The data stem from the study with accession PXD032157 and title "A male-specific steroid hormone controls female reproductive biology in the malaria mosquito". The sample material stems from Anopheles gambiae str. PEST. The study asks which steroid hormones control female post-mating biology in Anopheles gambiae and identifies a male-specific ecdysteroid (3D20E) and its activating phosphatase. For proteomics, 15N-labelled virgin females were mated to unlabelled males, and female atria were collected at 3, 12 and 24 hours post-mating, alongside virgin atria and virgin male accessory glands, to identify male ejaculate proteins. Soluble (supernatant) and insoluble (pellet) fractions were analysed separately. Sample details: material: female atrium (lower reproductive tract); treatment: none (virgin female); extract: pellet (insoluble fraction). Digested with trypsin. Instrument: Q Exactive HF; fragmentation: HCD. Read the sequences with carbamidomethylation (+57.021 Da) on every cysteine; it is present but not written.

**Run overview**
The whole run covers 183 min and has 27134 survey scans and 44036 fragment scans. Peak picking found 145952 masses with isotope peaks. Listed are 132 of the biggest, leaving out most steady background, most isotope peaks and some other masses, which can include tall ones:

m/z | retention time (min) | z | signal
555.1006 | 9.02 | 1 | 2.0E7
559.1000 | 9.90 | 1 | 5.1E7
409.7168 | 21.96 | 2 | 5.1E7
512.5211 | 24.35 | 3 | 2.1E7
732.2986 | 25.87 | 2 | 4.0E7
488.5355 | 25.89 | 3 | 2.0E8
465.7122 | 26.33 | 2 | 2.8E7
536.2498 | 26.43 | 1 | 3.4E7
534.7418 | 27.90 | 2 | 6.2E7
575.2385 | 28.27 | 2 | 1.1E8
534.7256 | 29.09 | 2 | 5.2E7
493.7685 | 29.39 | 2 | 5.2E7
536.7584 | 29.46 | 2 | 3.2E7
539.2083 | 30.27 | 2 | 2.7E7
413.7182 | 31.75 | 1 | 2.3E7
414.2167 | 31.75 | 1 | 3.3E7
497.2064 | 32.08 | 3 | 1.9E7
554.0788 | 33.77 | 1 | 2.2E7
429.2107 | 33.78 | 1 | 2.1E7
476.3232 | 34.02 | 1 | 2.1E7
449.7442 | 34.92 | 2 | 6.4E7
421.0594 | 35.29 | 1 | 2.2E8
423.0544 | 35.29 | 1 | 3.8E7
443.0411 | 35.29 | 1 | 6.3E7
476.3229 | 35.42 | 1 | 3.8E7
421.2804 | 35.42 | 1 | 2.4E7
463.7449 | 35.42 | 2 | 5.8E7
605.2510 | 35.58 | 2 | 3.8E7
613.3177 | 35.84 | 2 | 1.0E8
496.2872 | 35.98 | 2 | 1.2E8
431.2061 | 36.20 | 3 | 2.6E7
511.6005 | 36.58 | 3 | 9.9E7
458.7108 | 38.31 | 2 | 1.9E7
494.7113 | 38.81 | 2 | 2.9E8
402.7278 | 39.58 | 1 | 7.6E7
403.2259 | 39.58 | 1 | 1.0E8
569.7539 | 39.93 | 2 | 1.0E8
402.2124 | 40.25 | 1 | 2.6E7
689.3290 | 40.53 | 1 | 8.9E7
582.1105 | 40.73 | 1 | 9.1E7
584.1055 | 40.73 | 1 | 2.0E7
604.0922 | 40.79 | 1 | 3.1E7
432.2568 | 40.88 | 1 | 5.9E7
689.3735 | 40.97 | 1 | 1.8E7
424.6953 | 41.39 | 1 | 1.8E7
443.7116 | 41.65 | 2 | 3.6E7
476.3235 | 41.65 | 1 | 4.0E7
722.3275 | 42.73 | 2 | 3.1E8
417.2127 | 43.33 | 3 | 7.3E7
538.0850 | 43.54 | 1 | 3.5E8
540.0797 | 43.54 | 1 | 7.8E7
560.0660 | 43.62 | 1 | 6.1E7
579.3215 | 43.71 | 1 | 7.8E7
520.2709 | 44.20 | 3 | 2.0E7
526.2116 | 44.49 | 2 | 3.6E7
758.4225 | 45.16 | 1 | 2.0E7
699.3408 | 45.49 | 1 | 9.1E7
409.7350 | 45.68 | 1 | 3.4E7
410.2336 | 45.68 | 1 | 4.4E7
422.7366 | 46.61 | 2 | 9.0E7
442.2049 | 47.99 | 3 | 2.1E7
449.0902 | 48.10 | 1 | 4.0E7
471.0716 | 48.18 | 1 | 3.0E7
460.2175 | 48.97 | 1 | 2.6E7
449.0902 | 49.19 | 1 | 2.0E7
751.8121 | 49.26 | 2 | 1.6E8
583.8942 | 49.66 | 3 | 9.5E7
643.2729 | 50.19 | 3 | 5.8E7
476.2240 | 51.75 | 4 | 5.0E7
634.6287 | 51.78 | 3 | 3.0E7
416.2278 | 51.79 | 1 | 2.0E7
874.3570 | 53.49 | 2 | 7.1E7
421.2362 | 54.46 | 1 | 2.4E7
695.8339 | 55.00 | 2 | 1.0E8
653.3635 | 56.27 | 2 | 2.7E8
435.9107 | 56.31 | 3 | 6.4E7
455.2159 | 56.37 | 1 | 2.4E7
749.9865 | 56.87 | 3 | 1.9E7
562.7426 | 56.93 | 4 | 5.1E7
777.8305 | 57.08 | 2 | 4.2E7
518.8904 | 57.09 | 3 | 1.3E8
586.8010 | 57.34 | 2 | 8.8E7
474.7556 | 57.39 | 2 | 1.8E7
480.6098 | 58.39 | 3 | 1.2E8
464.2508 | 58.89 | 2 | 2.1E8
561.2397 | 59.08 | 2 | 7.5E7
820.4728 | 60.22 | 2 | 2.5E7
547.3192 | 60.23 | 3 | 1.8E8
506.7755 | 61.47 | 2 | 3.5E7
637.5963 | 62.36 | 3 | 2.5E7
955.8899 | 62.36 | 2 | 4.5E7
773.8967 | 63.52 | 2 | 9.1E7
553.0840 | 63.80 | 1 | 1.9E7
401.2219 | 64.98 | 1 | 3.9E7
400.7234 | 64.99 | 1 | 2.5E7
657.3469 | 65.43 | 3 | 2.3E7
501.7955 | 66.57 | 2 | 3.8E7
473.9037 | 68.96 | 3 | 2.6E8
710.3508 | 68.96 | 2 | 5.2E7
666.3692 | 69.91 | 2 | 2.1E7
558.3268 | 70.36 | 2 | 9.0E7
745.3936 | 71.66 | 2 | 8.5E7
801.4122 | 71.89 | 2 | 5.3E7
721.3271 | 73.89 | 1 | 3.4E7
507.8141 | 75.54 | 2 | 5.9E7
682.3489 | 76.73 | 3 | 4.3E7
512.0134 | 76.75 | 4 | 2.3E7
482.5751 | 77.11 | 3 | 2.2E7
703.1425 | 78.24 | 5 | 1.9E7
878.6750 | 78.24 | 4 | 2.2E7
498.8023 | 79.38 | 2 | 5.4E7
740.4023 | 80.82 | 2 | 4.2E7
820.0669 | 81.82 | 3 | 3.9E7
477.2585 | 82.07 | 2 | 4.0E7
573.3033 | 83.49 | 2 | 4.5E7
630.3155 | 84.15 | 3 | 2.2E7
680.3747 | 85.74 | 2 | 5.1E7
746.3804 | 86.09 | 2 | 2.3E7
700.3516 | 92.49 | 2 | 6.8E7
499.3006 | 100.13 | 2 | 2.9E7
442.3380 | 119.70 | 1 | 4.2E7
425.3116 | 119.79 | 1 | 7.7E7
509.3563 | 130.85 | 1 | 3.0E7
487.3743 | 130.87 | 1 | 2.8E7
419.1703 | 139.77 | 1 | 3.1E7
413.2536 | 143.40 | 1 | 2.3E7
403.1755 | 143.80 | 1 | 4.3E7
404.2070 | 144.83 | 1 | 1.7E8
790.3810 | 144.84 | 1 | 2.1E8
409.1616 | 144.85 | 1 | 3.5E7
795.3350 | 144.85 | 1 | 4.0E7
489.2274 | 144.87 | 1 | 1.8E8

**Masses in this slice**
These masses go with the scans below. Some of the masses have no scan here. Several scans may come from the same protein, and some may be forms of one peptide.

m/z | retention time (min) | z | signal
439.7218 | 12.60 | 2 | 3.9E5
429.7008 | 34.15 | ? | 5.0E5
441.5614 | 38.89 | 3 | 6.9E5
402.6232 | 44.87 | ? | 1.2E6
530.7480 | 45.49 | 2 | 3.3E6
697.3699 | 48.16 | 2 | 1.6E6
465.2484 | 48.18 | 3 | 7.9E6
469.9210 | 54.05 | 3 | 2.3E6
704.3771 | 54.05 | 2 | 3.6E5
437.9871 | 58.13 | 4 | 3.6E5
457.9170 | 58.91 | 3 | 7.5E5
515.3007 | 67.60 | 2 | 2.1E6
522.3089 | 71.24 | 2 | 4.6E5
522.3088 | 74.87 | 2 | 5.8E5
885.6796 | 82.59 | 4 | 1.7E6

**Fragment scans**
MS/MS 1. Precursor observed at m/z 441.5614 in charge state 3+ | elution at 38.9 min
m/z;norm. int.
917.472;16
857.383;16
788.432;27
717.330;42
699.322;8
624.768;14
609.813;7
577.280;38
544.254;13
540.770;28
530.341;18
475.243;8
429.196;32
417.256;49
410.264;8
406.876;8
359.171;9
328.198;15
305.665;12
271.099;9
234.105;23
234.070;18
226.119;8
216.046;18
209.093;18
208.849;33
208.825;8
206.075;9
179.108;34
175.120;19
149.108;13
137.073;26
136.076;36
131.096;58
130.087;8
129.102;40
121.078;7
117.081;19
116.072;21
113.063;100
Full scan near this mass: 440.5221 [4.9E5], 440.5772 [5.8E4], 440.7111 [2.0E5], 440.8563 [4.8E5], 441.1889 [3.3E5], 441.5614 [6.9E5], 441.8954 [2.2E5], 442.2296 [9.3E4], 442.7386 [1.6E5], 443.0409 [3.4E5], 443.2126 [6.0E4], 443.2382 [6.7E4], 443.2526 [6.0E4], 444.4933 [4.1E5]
Candidate peptides:
#1 NKYEDE[+14.0157]INKR (confidence 60%)
#2 NKYED[+14.0157]EINKR (confidence 25%)
Positional isomers that this scan does not fully resolve.
Identified fragments, taking the likeliest candidate: y3 417.26 | immonium Y 136.08 | y8 2+ 540.77 | y6 788.43 | y1 175.12 | y4 530.34 | y7 917.47 | y5-H2O 2+ 328.20 | b2-NH3 226.12

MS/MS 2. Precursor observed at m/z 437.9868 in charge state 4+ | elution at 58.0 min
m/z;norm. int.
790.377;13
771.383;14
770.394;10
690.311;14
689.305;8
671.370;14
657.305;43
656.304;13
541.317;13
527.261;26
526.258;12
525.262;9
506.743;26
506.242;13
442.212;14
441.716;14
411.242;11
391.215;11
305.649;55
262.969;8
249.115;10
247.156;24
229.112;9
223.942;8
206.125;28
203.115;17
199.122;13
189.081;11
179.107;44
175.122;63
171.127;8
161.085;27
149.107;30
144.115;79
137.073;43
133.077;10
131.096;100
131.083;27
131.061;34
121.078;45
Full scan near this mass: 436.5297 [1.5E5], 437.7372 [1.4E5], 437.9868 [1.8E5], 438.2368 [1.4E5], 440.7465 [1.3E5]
Candidate peptides: none found

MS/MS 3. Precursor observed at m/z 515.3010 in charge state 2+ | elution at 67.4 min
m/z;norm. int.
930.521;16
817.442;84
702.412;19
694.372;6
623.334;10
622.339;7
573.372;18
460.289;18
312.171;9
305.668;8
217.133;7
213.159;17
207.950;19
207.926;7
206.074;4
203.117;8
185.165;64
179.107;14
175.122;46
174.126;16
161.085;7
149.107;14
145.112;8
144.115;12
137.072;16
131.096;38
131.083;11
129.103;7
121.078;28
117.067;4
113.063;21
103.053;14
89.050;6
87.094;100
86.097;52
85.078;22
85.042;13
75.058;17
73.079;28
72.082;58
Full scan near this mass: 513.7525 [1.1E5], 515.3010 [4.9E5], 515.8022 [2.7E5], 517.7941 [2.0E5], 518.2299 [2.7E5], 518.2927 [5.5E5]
Candidate peptides:
#1 VLDELTLAR (confidence 99%)
Identified fragments: y7 817.44 | a2 185.17 | immonium V 72.08 | immonium L/I 86.10 | y1 175.12 | y6 702.41 | y5 573.37 | y4 460.29 | b2 213.16 | y8 930.52

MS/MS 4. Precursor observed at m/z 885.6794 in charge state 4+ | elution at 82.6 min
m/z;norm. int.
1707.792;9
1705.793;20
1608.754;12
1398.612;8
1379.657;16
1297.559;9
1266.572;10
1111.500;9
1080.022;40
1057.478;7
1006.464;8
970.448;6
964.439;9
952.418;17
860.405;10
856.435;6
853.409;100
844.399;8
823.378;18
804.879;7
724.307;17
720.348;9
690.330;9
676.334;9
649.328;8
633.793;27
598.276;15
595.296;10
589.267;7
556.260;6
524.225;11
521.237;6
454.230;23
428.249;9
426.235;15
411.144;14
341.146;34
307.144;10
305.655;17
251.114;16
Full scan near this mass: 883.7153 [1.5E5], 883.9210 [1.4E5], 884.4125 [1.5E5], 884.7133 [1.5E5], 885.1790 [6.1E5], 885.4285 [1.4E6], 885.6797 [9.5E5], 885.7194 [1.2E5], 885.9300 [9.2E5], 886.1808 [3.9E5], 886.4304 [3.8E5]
Candidate peptides:
#1 SHCIAE[+14.0157]VE[+14.0157]KDAIPENLPPLTADFAEDKDVCK (confidence 15%)
#2 SHCIAE[+14.0157]VEKD[+14.0157]AIPENLPPLTADFAEDKDVCK (confidence 5%)
#3 SHCIAEVE[+14.0157]KD[+14.0157]AIPENLPPLTADFAEDKDVCK (confidence 5%)
Positional isomers that this scan does not fully resolve.
Identified fragments, taking the likeliest candidate: y15 2+ 853.41 | y19 2+ 1080.02 | internal PEN 341.15 | internal IPEN 454.23 | y15 1705.79 | b25-H2O 2+ 1379.66 | y14 1608.75 | y2 307.14 | y9 1111.50 | internal KDAI 428.25 | y11 1297.56 | y8 964.44 | y19 3+ 720.35 | y12 1398.61 | y15-H2O 2+ 844.40 | y5 649.33 | y14 2+ 804.88 | y4 521.24 | y9 2+ 556.26

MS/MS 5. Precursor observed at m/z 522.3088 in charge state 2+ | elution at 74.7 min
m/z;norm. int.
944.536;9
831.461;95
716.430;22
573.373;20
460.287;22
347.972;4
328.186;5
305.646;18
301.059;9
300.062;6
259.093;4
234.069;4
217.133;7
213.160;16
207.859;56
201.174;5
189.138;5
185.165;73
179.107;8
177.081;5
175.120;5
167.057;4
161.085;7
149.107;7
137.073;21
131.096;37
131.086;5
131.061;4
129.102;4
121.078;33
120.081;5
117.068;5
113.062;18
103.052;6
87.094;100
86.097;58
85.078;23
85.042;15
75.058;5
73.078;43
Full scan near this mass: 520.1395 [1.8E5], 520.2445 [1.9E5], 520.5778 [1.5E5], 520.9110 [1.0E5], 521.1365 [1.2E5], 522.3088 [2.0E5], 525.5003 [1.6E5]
Relative to scan 3, this peptide measures about 14.02 Da heavier. Shared peaks include that scan's b2, y1, y4 and y5. Shifted by that mass: scan 3's y6 to 716.43, y7 to 831.46, y8 to 944.54.
Candidate peptides:
#1 VLDE[+14.0157]LTLAR (confidence 90%)
Identified fragments: y7 831.46 | a2 185.17 | immonium L/I 86.10 | y6 716.43 | y4 460.29 | y5 573.37 | b2 213.16 | y8 944.54 | b3 328.19 | y1 175.12 | internal DE[+14.0157] 259.09

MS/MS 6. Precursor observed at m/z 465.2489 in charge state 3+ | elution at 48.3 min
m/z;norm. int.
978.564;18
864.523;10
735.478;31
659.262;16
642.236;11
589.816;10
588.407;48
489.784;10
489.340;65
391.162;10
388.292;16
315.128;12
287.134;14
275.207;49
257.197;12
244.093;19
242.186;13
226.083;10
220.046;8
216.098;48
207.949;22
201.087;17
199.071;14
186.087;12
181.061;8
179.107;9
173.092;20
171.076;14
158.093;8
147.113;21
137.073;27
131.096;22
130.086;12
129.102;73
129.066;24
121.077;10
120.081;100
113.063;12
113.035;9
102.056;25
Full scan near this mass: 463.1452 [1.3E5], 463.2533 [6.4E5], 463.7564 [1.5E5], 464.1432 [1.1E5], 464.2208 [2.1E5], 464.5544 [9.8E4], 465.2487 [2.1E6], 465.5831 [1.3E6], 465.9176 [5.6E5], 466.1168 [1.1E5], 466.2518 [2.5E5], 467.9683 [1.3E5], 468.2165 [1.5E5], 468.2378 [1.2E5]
Candidate peptides:
#1 TNAENEFVTIKK (confidence 99%)
Identified fragments: immonium F 120.08 | y1-H2O 129.10 | y4 489.34 | y2 275.21 | b2 216.10 | y5 588.41 | y6 735.48 | immonium E 102.06 | y1 147.11 | internal AE-CO 173.09 | internal EN 244.09 | y8 978.56 | internal AE 201.09 | b6 659.26 | y3 388.29 | b3 287.13 | b2-NH3 199.07 | internal IK 242.19 | y1-NH3 130.09 | internal NAE 315.13 | internal NA 186.09 | y2-H2O 257.20 | b6-NH3 642.24 | y7 864.52 | y8 2+ 489.78 | internal EN-H2O 226.08 | internal NEF 391.16 | internal NA-CO 158.09

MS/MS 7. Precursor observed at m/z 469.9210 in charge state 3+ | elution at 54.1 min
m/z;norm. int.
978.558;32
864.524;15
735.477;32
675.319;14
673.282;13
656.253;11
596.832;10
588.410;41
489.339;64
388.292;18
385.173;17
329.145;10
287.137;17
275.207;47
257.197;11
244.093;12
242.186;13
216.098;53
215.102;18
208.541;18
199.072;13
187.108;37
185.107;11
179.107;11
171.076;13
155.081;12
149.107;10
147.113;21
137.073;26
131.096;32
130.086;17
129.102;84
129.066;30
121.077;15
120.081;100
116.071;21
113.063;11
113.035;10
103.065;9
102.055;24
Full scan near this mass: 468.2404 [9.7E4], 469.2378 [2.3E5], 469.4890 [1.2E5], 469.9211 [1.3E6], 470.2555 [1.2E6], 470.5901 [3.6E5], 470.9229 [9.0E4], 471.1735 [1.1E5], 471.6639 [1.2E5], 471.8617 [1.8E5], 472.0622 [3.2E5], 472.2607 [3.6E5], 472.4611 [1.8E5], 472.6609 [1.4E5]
Compared with scan 6, this peptide measures about 14.02 Da heavier. The peaks in common include scan 6's y1, y2, y3, y4, y5, y6, y7 and y8. Shifted by that mass: that scan's b6 to 673.28.
Candidate peptides:
#1 TNAE[+14.0157]NEFVTIKK (confidence 90%)
Identified fragments: immonium F 120.08 | y1-H2O 129.10 | y4 489.34 | b2 216.10 | y2 275.21 | y5 588.41 | internal AE[+14.0157]-CO 187.11 | y6 735.48 | y8 978.56 | immonium E 102.06 | y1 147.11 | y3 388.29 | internal AE[+14.0157] 215.10 | y1-NH3 130.09 | b3 287.14 | y7 864.52 | internal IK 242.19 | b2-NH3 199.07 | b6 673.28 | internal NE 244.09 | b6-NH3 656.25 | y2-H2O 257.20 | y10 2+ 596.83 | internal NAE[+14.0157] 329.15

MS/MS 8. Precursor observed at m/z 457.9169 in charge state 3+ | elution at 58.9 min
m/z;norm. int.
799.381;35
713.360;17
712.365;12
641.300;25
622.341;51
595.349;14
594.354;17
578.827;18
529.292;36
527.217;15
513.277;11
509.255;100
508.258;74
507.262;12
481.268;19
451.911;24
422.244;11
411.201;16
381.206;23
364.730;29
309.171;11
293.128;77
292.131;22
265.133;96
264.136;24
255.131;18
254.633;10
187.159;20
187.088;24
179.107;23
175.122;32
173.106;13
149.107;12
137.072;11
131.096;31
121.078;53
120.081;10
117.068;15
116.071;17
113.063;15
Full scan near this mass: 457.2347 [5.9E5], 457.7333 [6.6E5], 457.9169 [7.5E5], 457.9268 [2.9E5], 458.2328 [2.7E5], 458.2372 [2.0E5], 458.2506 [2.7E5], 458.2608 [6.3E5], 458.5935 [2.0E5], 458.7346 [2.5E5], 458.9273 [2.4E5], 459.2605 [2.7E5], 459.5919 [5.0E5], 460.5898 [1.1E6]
Candidate peptides:
#1 QSVE[+14.0157]ADINGLRR (confidence 85%)
Identified fragments: y11 2+ 622.34 | y9 2+ 529.29 | y1 175.12 | y6 2+ 364.73 | prec-H2O 3+ 451.91 | y10 2+ 578.83 | y7 2+ 422.24

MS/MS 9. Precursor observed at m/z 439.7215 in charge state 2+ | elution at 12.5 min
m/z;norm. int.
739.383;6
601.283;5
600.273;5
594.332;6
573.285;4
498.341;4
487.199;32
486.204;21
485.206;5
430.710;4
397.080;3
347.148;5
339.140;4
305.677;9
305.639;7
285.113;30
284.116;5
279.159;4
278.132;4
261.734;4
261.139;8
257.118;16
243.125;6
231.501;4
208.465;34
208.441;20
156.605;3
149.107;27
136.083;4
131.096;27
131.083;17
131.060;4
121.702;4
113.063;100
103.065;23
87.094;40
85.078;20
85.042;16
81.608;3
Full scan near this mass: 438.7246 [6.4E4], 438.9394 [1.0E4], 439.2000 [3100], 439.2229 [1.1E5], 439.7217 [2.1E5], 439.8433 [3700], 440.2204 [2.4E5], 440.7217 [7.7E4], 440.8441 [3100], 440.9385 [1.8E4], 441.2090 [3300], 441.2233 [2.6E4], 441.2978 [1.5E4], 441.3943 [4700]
Candidate peptides: not identified

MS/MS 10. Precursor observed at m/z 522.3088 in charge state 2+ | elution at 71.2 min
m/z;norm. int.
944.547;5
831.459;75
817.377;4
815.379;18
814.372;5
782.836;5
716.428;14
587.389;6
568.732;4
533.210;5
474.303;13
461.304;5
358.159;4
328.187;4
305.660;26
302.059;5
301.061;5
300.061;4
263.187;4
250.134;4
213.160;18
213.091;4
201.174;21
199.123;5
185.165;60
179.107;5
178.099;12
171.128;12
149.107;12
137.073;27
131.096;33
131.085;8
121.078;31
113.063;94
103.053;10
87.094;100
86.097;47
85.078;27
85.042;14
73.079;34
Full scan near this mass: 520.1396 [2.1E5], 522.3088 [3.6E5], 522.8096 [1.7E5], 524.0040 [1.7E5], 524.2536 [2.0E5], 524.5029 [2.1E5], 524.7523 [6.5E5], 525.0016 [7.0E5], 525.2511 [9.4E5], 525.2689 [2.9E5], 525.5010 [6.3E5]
The same precursor as scan 5, but 4 min earlier. A modification may sit on another residue here, which would move the fragments between the two sites. The peaks in common include that scan's b2, b3, y6, y7 and y8.
Candidate peptides:
#1 VLDELTLAR[+14.0157] (confidence 85%)
Identified fragments: y7 831.46 | a2 185.17 | immonium L/I 86.10 | b2 213.16 | y6 716.43 | y4 474.30 | y5 587.39 | y8 944.55 | b3 328.19 | internal LDE 358.16

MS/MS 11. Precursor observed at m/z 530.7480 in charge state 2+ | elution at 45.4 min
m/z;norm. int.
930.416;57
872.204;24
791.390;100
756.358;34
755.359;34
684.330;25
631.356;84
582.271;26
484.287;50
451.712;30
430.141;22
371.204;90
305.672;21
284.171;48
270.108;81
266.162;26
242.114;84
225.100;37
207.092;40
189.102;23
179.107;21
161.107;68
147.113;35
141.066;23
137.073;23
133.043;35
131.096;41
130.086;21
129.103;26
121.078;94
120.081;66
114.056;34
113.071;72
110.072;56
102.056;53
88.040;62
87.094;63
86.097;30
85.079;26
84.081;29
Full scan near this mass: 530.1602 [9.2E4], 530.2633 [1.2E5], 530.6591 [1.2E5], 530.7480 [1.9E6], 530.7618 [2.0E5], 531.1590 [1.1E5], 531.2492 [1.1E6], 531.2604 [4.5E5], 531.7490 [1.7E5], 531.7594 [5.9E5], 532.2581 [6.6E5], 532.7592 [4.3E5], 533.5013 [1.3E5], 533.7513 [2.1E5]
Candidate peptides:
#1 [+26.0157]-NECFLSHK (confidence 90%)
Identified fragments: y6 791.39 | y3 371.20 | y5 631.36 | a2 242.11 | b2 270.11 | a1 113.07 | immonium F 120.08 | immonium H 110.07 | immonium E 102.06 | y4 484.29 | y2 284.17 | internal SH 225.10 | immonium C(cam) 133.04 | y1 147.11 | immonium L/I 86.10 | y7-H2O 2+ 451.71 | immonium K-NH3 84.08 | y2-H2O 266.16 | y1-H2O 129.10 | b1 141.07 | b3 430.14 | y1-NH3 130.09

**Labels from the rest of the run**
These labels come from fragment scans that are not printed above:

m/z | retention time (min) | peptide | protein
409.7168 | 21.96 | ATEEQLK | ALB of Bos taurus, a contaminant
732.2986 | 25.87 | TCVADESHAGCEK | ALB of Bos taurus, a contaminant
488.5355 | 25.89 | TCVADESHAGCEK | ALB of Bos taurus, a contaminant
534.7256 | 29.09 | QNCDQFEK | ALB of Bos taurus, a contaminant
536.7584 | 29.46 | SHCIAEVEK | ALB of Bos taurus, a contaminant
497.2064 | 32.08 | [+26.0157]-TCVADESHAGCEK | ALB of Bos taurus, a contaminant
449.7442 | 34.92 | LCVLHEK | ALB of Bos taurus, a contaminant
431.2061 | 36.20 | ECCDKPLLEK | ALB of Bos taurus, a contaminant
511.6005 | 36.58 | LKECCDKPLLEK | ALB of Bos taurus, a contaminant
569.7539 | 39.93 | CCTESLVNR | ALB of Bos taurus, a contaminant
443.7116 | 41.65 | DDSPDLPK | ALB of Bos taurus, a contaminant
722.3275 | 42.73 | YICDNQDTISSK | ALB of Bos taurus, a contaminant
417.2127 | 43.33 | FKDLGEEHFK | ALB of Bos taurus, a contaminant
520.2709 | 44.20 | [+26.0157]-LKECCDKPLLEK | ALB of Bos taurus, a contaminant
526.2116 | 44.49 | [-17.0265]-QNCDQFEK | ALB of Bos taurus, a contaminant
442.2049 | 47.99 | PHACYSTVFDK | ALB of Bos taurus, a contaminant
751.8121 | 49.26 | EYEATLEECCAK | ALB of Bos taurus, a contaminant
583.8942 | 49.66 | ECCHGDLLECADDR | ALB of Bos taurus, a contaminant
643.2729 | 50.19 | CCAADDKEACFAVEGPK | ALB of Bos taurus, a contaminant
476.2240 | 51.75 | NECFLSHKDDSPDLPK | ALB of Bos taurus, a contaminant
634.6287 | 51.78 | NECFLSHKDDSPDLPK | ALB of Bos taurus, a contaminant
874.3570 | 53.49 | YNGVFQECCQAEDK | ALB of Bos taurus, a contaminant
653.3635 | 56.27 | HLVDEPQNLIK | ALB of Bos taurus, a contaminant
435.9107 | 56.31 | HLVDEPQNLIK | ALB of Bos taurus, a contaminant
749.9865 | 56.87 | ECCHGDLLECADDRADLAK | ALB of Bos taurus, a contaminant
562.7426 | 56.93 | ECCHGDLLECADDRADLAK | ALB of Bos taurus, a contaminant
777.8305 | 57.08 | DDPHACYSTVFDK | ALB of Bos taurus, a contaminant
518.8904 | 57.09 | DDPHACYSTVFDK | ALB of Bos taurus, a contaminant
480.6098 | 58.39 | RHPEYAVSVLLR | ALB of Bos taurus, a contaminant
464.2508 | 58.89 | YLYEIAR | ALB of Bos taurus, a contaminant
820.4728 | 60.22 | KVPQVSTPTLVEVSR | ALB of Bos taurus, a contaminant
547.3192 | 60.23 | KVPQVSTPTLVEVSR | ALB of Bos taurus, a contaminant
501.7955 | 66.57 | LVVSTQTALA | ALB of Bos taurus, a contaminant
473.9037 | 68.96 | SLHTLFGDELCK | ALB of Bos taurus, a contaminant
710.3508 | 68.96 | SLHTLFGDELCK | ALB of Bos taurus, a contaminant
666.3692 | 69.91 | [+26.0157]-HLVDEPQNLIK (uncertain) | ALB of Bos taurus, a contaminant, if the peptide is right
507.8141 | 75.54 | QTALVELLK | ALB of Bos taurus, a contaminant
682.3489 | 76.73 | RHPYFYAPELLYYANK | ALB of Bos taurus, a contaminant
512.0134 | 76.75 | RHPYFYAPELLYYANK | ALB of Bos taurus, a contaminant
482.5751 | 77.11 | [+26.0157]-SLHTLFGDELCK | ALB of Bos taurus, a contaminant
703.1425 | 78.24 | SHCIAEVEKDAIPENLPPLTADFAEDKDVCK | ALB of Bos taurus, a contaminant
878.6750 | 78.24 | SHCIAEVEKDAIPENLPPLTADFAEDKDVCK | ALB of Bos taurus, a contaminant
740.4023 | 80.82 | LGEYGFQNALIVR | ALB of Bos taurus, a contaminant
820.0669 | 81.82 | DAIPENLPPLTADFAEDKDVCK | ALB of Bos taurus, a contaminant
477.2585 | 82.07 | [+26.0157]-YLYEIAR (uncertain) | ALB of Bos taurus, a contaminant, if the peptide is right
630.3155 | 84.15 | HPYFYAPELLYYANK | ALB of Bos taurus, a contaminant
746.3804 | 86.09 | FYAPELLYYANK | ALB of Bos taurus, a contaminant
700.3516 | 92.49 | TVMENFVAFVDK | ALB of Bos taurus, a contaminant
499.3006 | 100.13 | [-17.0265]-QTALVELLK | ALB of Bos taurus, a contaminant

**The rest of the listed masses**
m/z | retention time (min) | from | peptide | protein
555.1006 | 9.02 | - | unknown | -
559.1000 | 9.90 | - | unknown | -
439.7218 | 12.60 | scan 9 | unknown | -
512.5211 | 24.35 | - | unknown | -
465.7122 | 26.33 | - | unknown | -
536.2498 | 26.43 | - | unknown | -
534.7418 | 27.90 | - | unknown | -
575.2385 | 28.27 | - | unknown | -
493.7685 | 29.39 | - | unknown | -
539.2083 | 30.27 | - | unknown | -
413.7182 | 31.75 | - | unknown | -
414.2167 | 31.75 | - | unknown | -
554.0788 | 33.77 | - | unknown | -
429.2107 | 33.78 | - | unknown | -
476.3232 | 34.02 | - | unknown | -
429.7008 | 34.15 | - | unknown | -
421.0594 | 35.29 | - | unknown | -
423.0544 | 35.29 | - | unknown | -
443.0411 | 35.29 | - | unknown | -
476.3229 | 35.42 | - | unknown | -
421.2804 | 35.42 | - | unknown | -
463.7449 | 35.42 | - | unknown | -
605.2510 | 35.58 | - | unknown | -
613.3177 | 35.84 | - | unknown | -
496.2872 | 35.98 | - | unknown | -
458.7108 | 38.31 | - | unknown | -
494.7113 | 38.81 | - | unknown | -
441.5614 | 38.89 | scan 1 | NKYEDE[+14.0157]INKR (site uncertain) | KRT1 of Homo sapiens (or a close relative), a contaminant
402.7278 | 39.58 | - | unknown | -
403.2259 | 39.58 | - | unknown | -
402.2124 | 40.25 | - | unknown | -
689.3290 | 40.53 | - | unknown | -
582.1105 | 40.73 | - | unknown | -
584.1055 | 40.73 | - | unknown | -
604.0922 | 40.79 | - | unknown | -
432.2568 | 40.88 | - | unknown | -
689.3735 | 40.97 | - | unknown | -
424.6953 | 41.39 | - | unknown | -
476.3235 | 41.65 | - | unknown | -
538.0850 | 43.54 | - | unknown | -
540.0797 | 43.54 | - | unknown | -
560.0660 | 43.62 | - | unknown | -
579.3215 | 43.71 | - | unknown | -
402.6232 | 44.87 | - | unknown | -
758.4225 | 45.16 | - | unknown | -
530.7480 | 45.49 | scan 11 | [+26.0157]-NECFLSHK | ALB of Bos taurus, a contaminant
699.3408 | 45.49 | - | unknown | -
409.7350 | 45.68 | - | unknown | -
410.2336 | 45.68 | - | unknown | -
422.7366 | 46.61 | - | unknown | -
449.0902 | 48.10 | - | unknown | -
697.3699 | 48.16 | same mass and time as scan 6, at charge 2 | TNAENEFVTIKK | KRT1 of Homo sapiens (or a close relative), a contaminant
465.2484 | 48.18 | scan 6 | TNAENEFVTIKK | KRT1 of Homo sapiens (or a close relative), a contaminant
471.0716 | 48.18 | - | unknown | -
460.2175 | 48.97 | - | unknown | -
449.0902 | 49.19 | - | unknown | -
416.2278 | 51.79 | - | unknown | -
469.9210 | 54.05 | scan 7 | TNAE[+14.0157]NEFVTIKK | KRT1 of Homo sapiens (or a close relative), a contaminant
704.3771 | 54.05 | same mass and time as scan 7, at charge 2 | TNAE[+14.0157]NEFVTIKK | KRT1 of Homo sapiens (or a close relative), a contaminant
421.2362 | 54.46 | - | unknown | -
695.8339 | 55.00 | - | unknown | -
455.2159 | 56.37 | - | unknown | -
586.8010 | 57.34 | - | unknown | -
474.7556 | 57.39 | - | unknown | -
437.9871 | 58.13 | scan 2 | unknown | -
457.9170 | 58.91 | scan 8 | QSVE[+14.0157]ADINGLRR | KRT10 of Homo sapiens (or a close relative), a contaminant
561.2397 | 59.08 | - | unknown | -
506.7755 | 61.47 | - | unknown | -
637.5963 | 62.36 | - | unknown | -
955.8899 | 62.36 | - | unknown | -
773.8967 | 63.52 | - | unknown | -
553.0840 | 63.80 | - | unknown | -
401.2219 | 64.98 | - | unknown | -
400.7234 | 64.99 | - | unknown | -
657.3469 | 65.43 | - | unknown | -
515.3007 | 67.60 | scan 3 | VLDELTLAR | KRT14 of Homo sapiens (or a close relative), a contaminant
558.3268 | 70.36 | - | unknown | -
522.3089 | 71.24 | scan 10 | VLDELTLAR[+14.0157] | KRT14 of Homo sapiens (or a close relative), a contaminant
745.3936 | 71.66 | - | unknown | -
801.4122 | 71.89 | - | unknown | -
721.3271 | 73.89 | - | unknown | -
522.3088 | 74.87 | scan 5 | VLDE[+14.0157]LTLAR | KRT14 of Homo sapiens (or a close relative), a contaminant
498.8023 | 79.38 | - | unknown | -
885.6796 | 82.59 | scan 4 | SHCIAE[+14.0157]VE[+14.0157]KDAIPENLPPLTADFAEDKDVCK (only a guess) | ALB of Bos taurus, a contaminant, if the peptide is right
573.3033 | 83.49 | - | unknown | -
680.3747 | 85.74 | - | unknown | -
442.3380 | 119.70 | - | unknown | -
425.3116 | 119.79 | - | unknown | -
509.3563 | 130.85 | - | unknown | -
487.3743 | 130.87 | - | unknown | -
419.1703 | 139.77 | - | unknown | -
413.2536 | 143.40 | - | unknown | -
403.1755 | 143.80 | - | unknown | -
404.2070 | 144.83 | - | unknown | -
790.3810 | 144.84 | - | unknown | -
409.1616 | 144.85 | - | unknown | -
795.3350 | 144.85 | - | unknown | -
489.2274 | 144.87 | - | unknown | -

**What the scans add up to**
- Scans 1, 6 and 7: 2 peptides of Keratin, type II cytoskeletal 1 (KRT1, P04264, Homo sapiens), a common contaminant. These scans cover residues 268-289 of its 644 residues.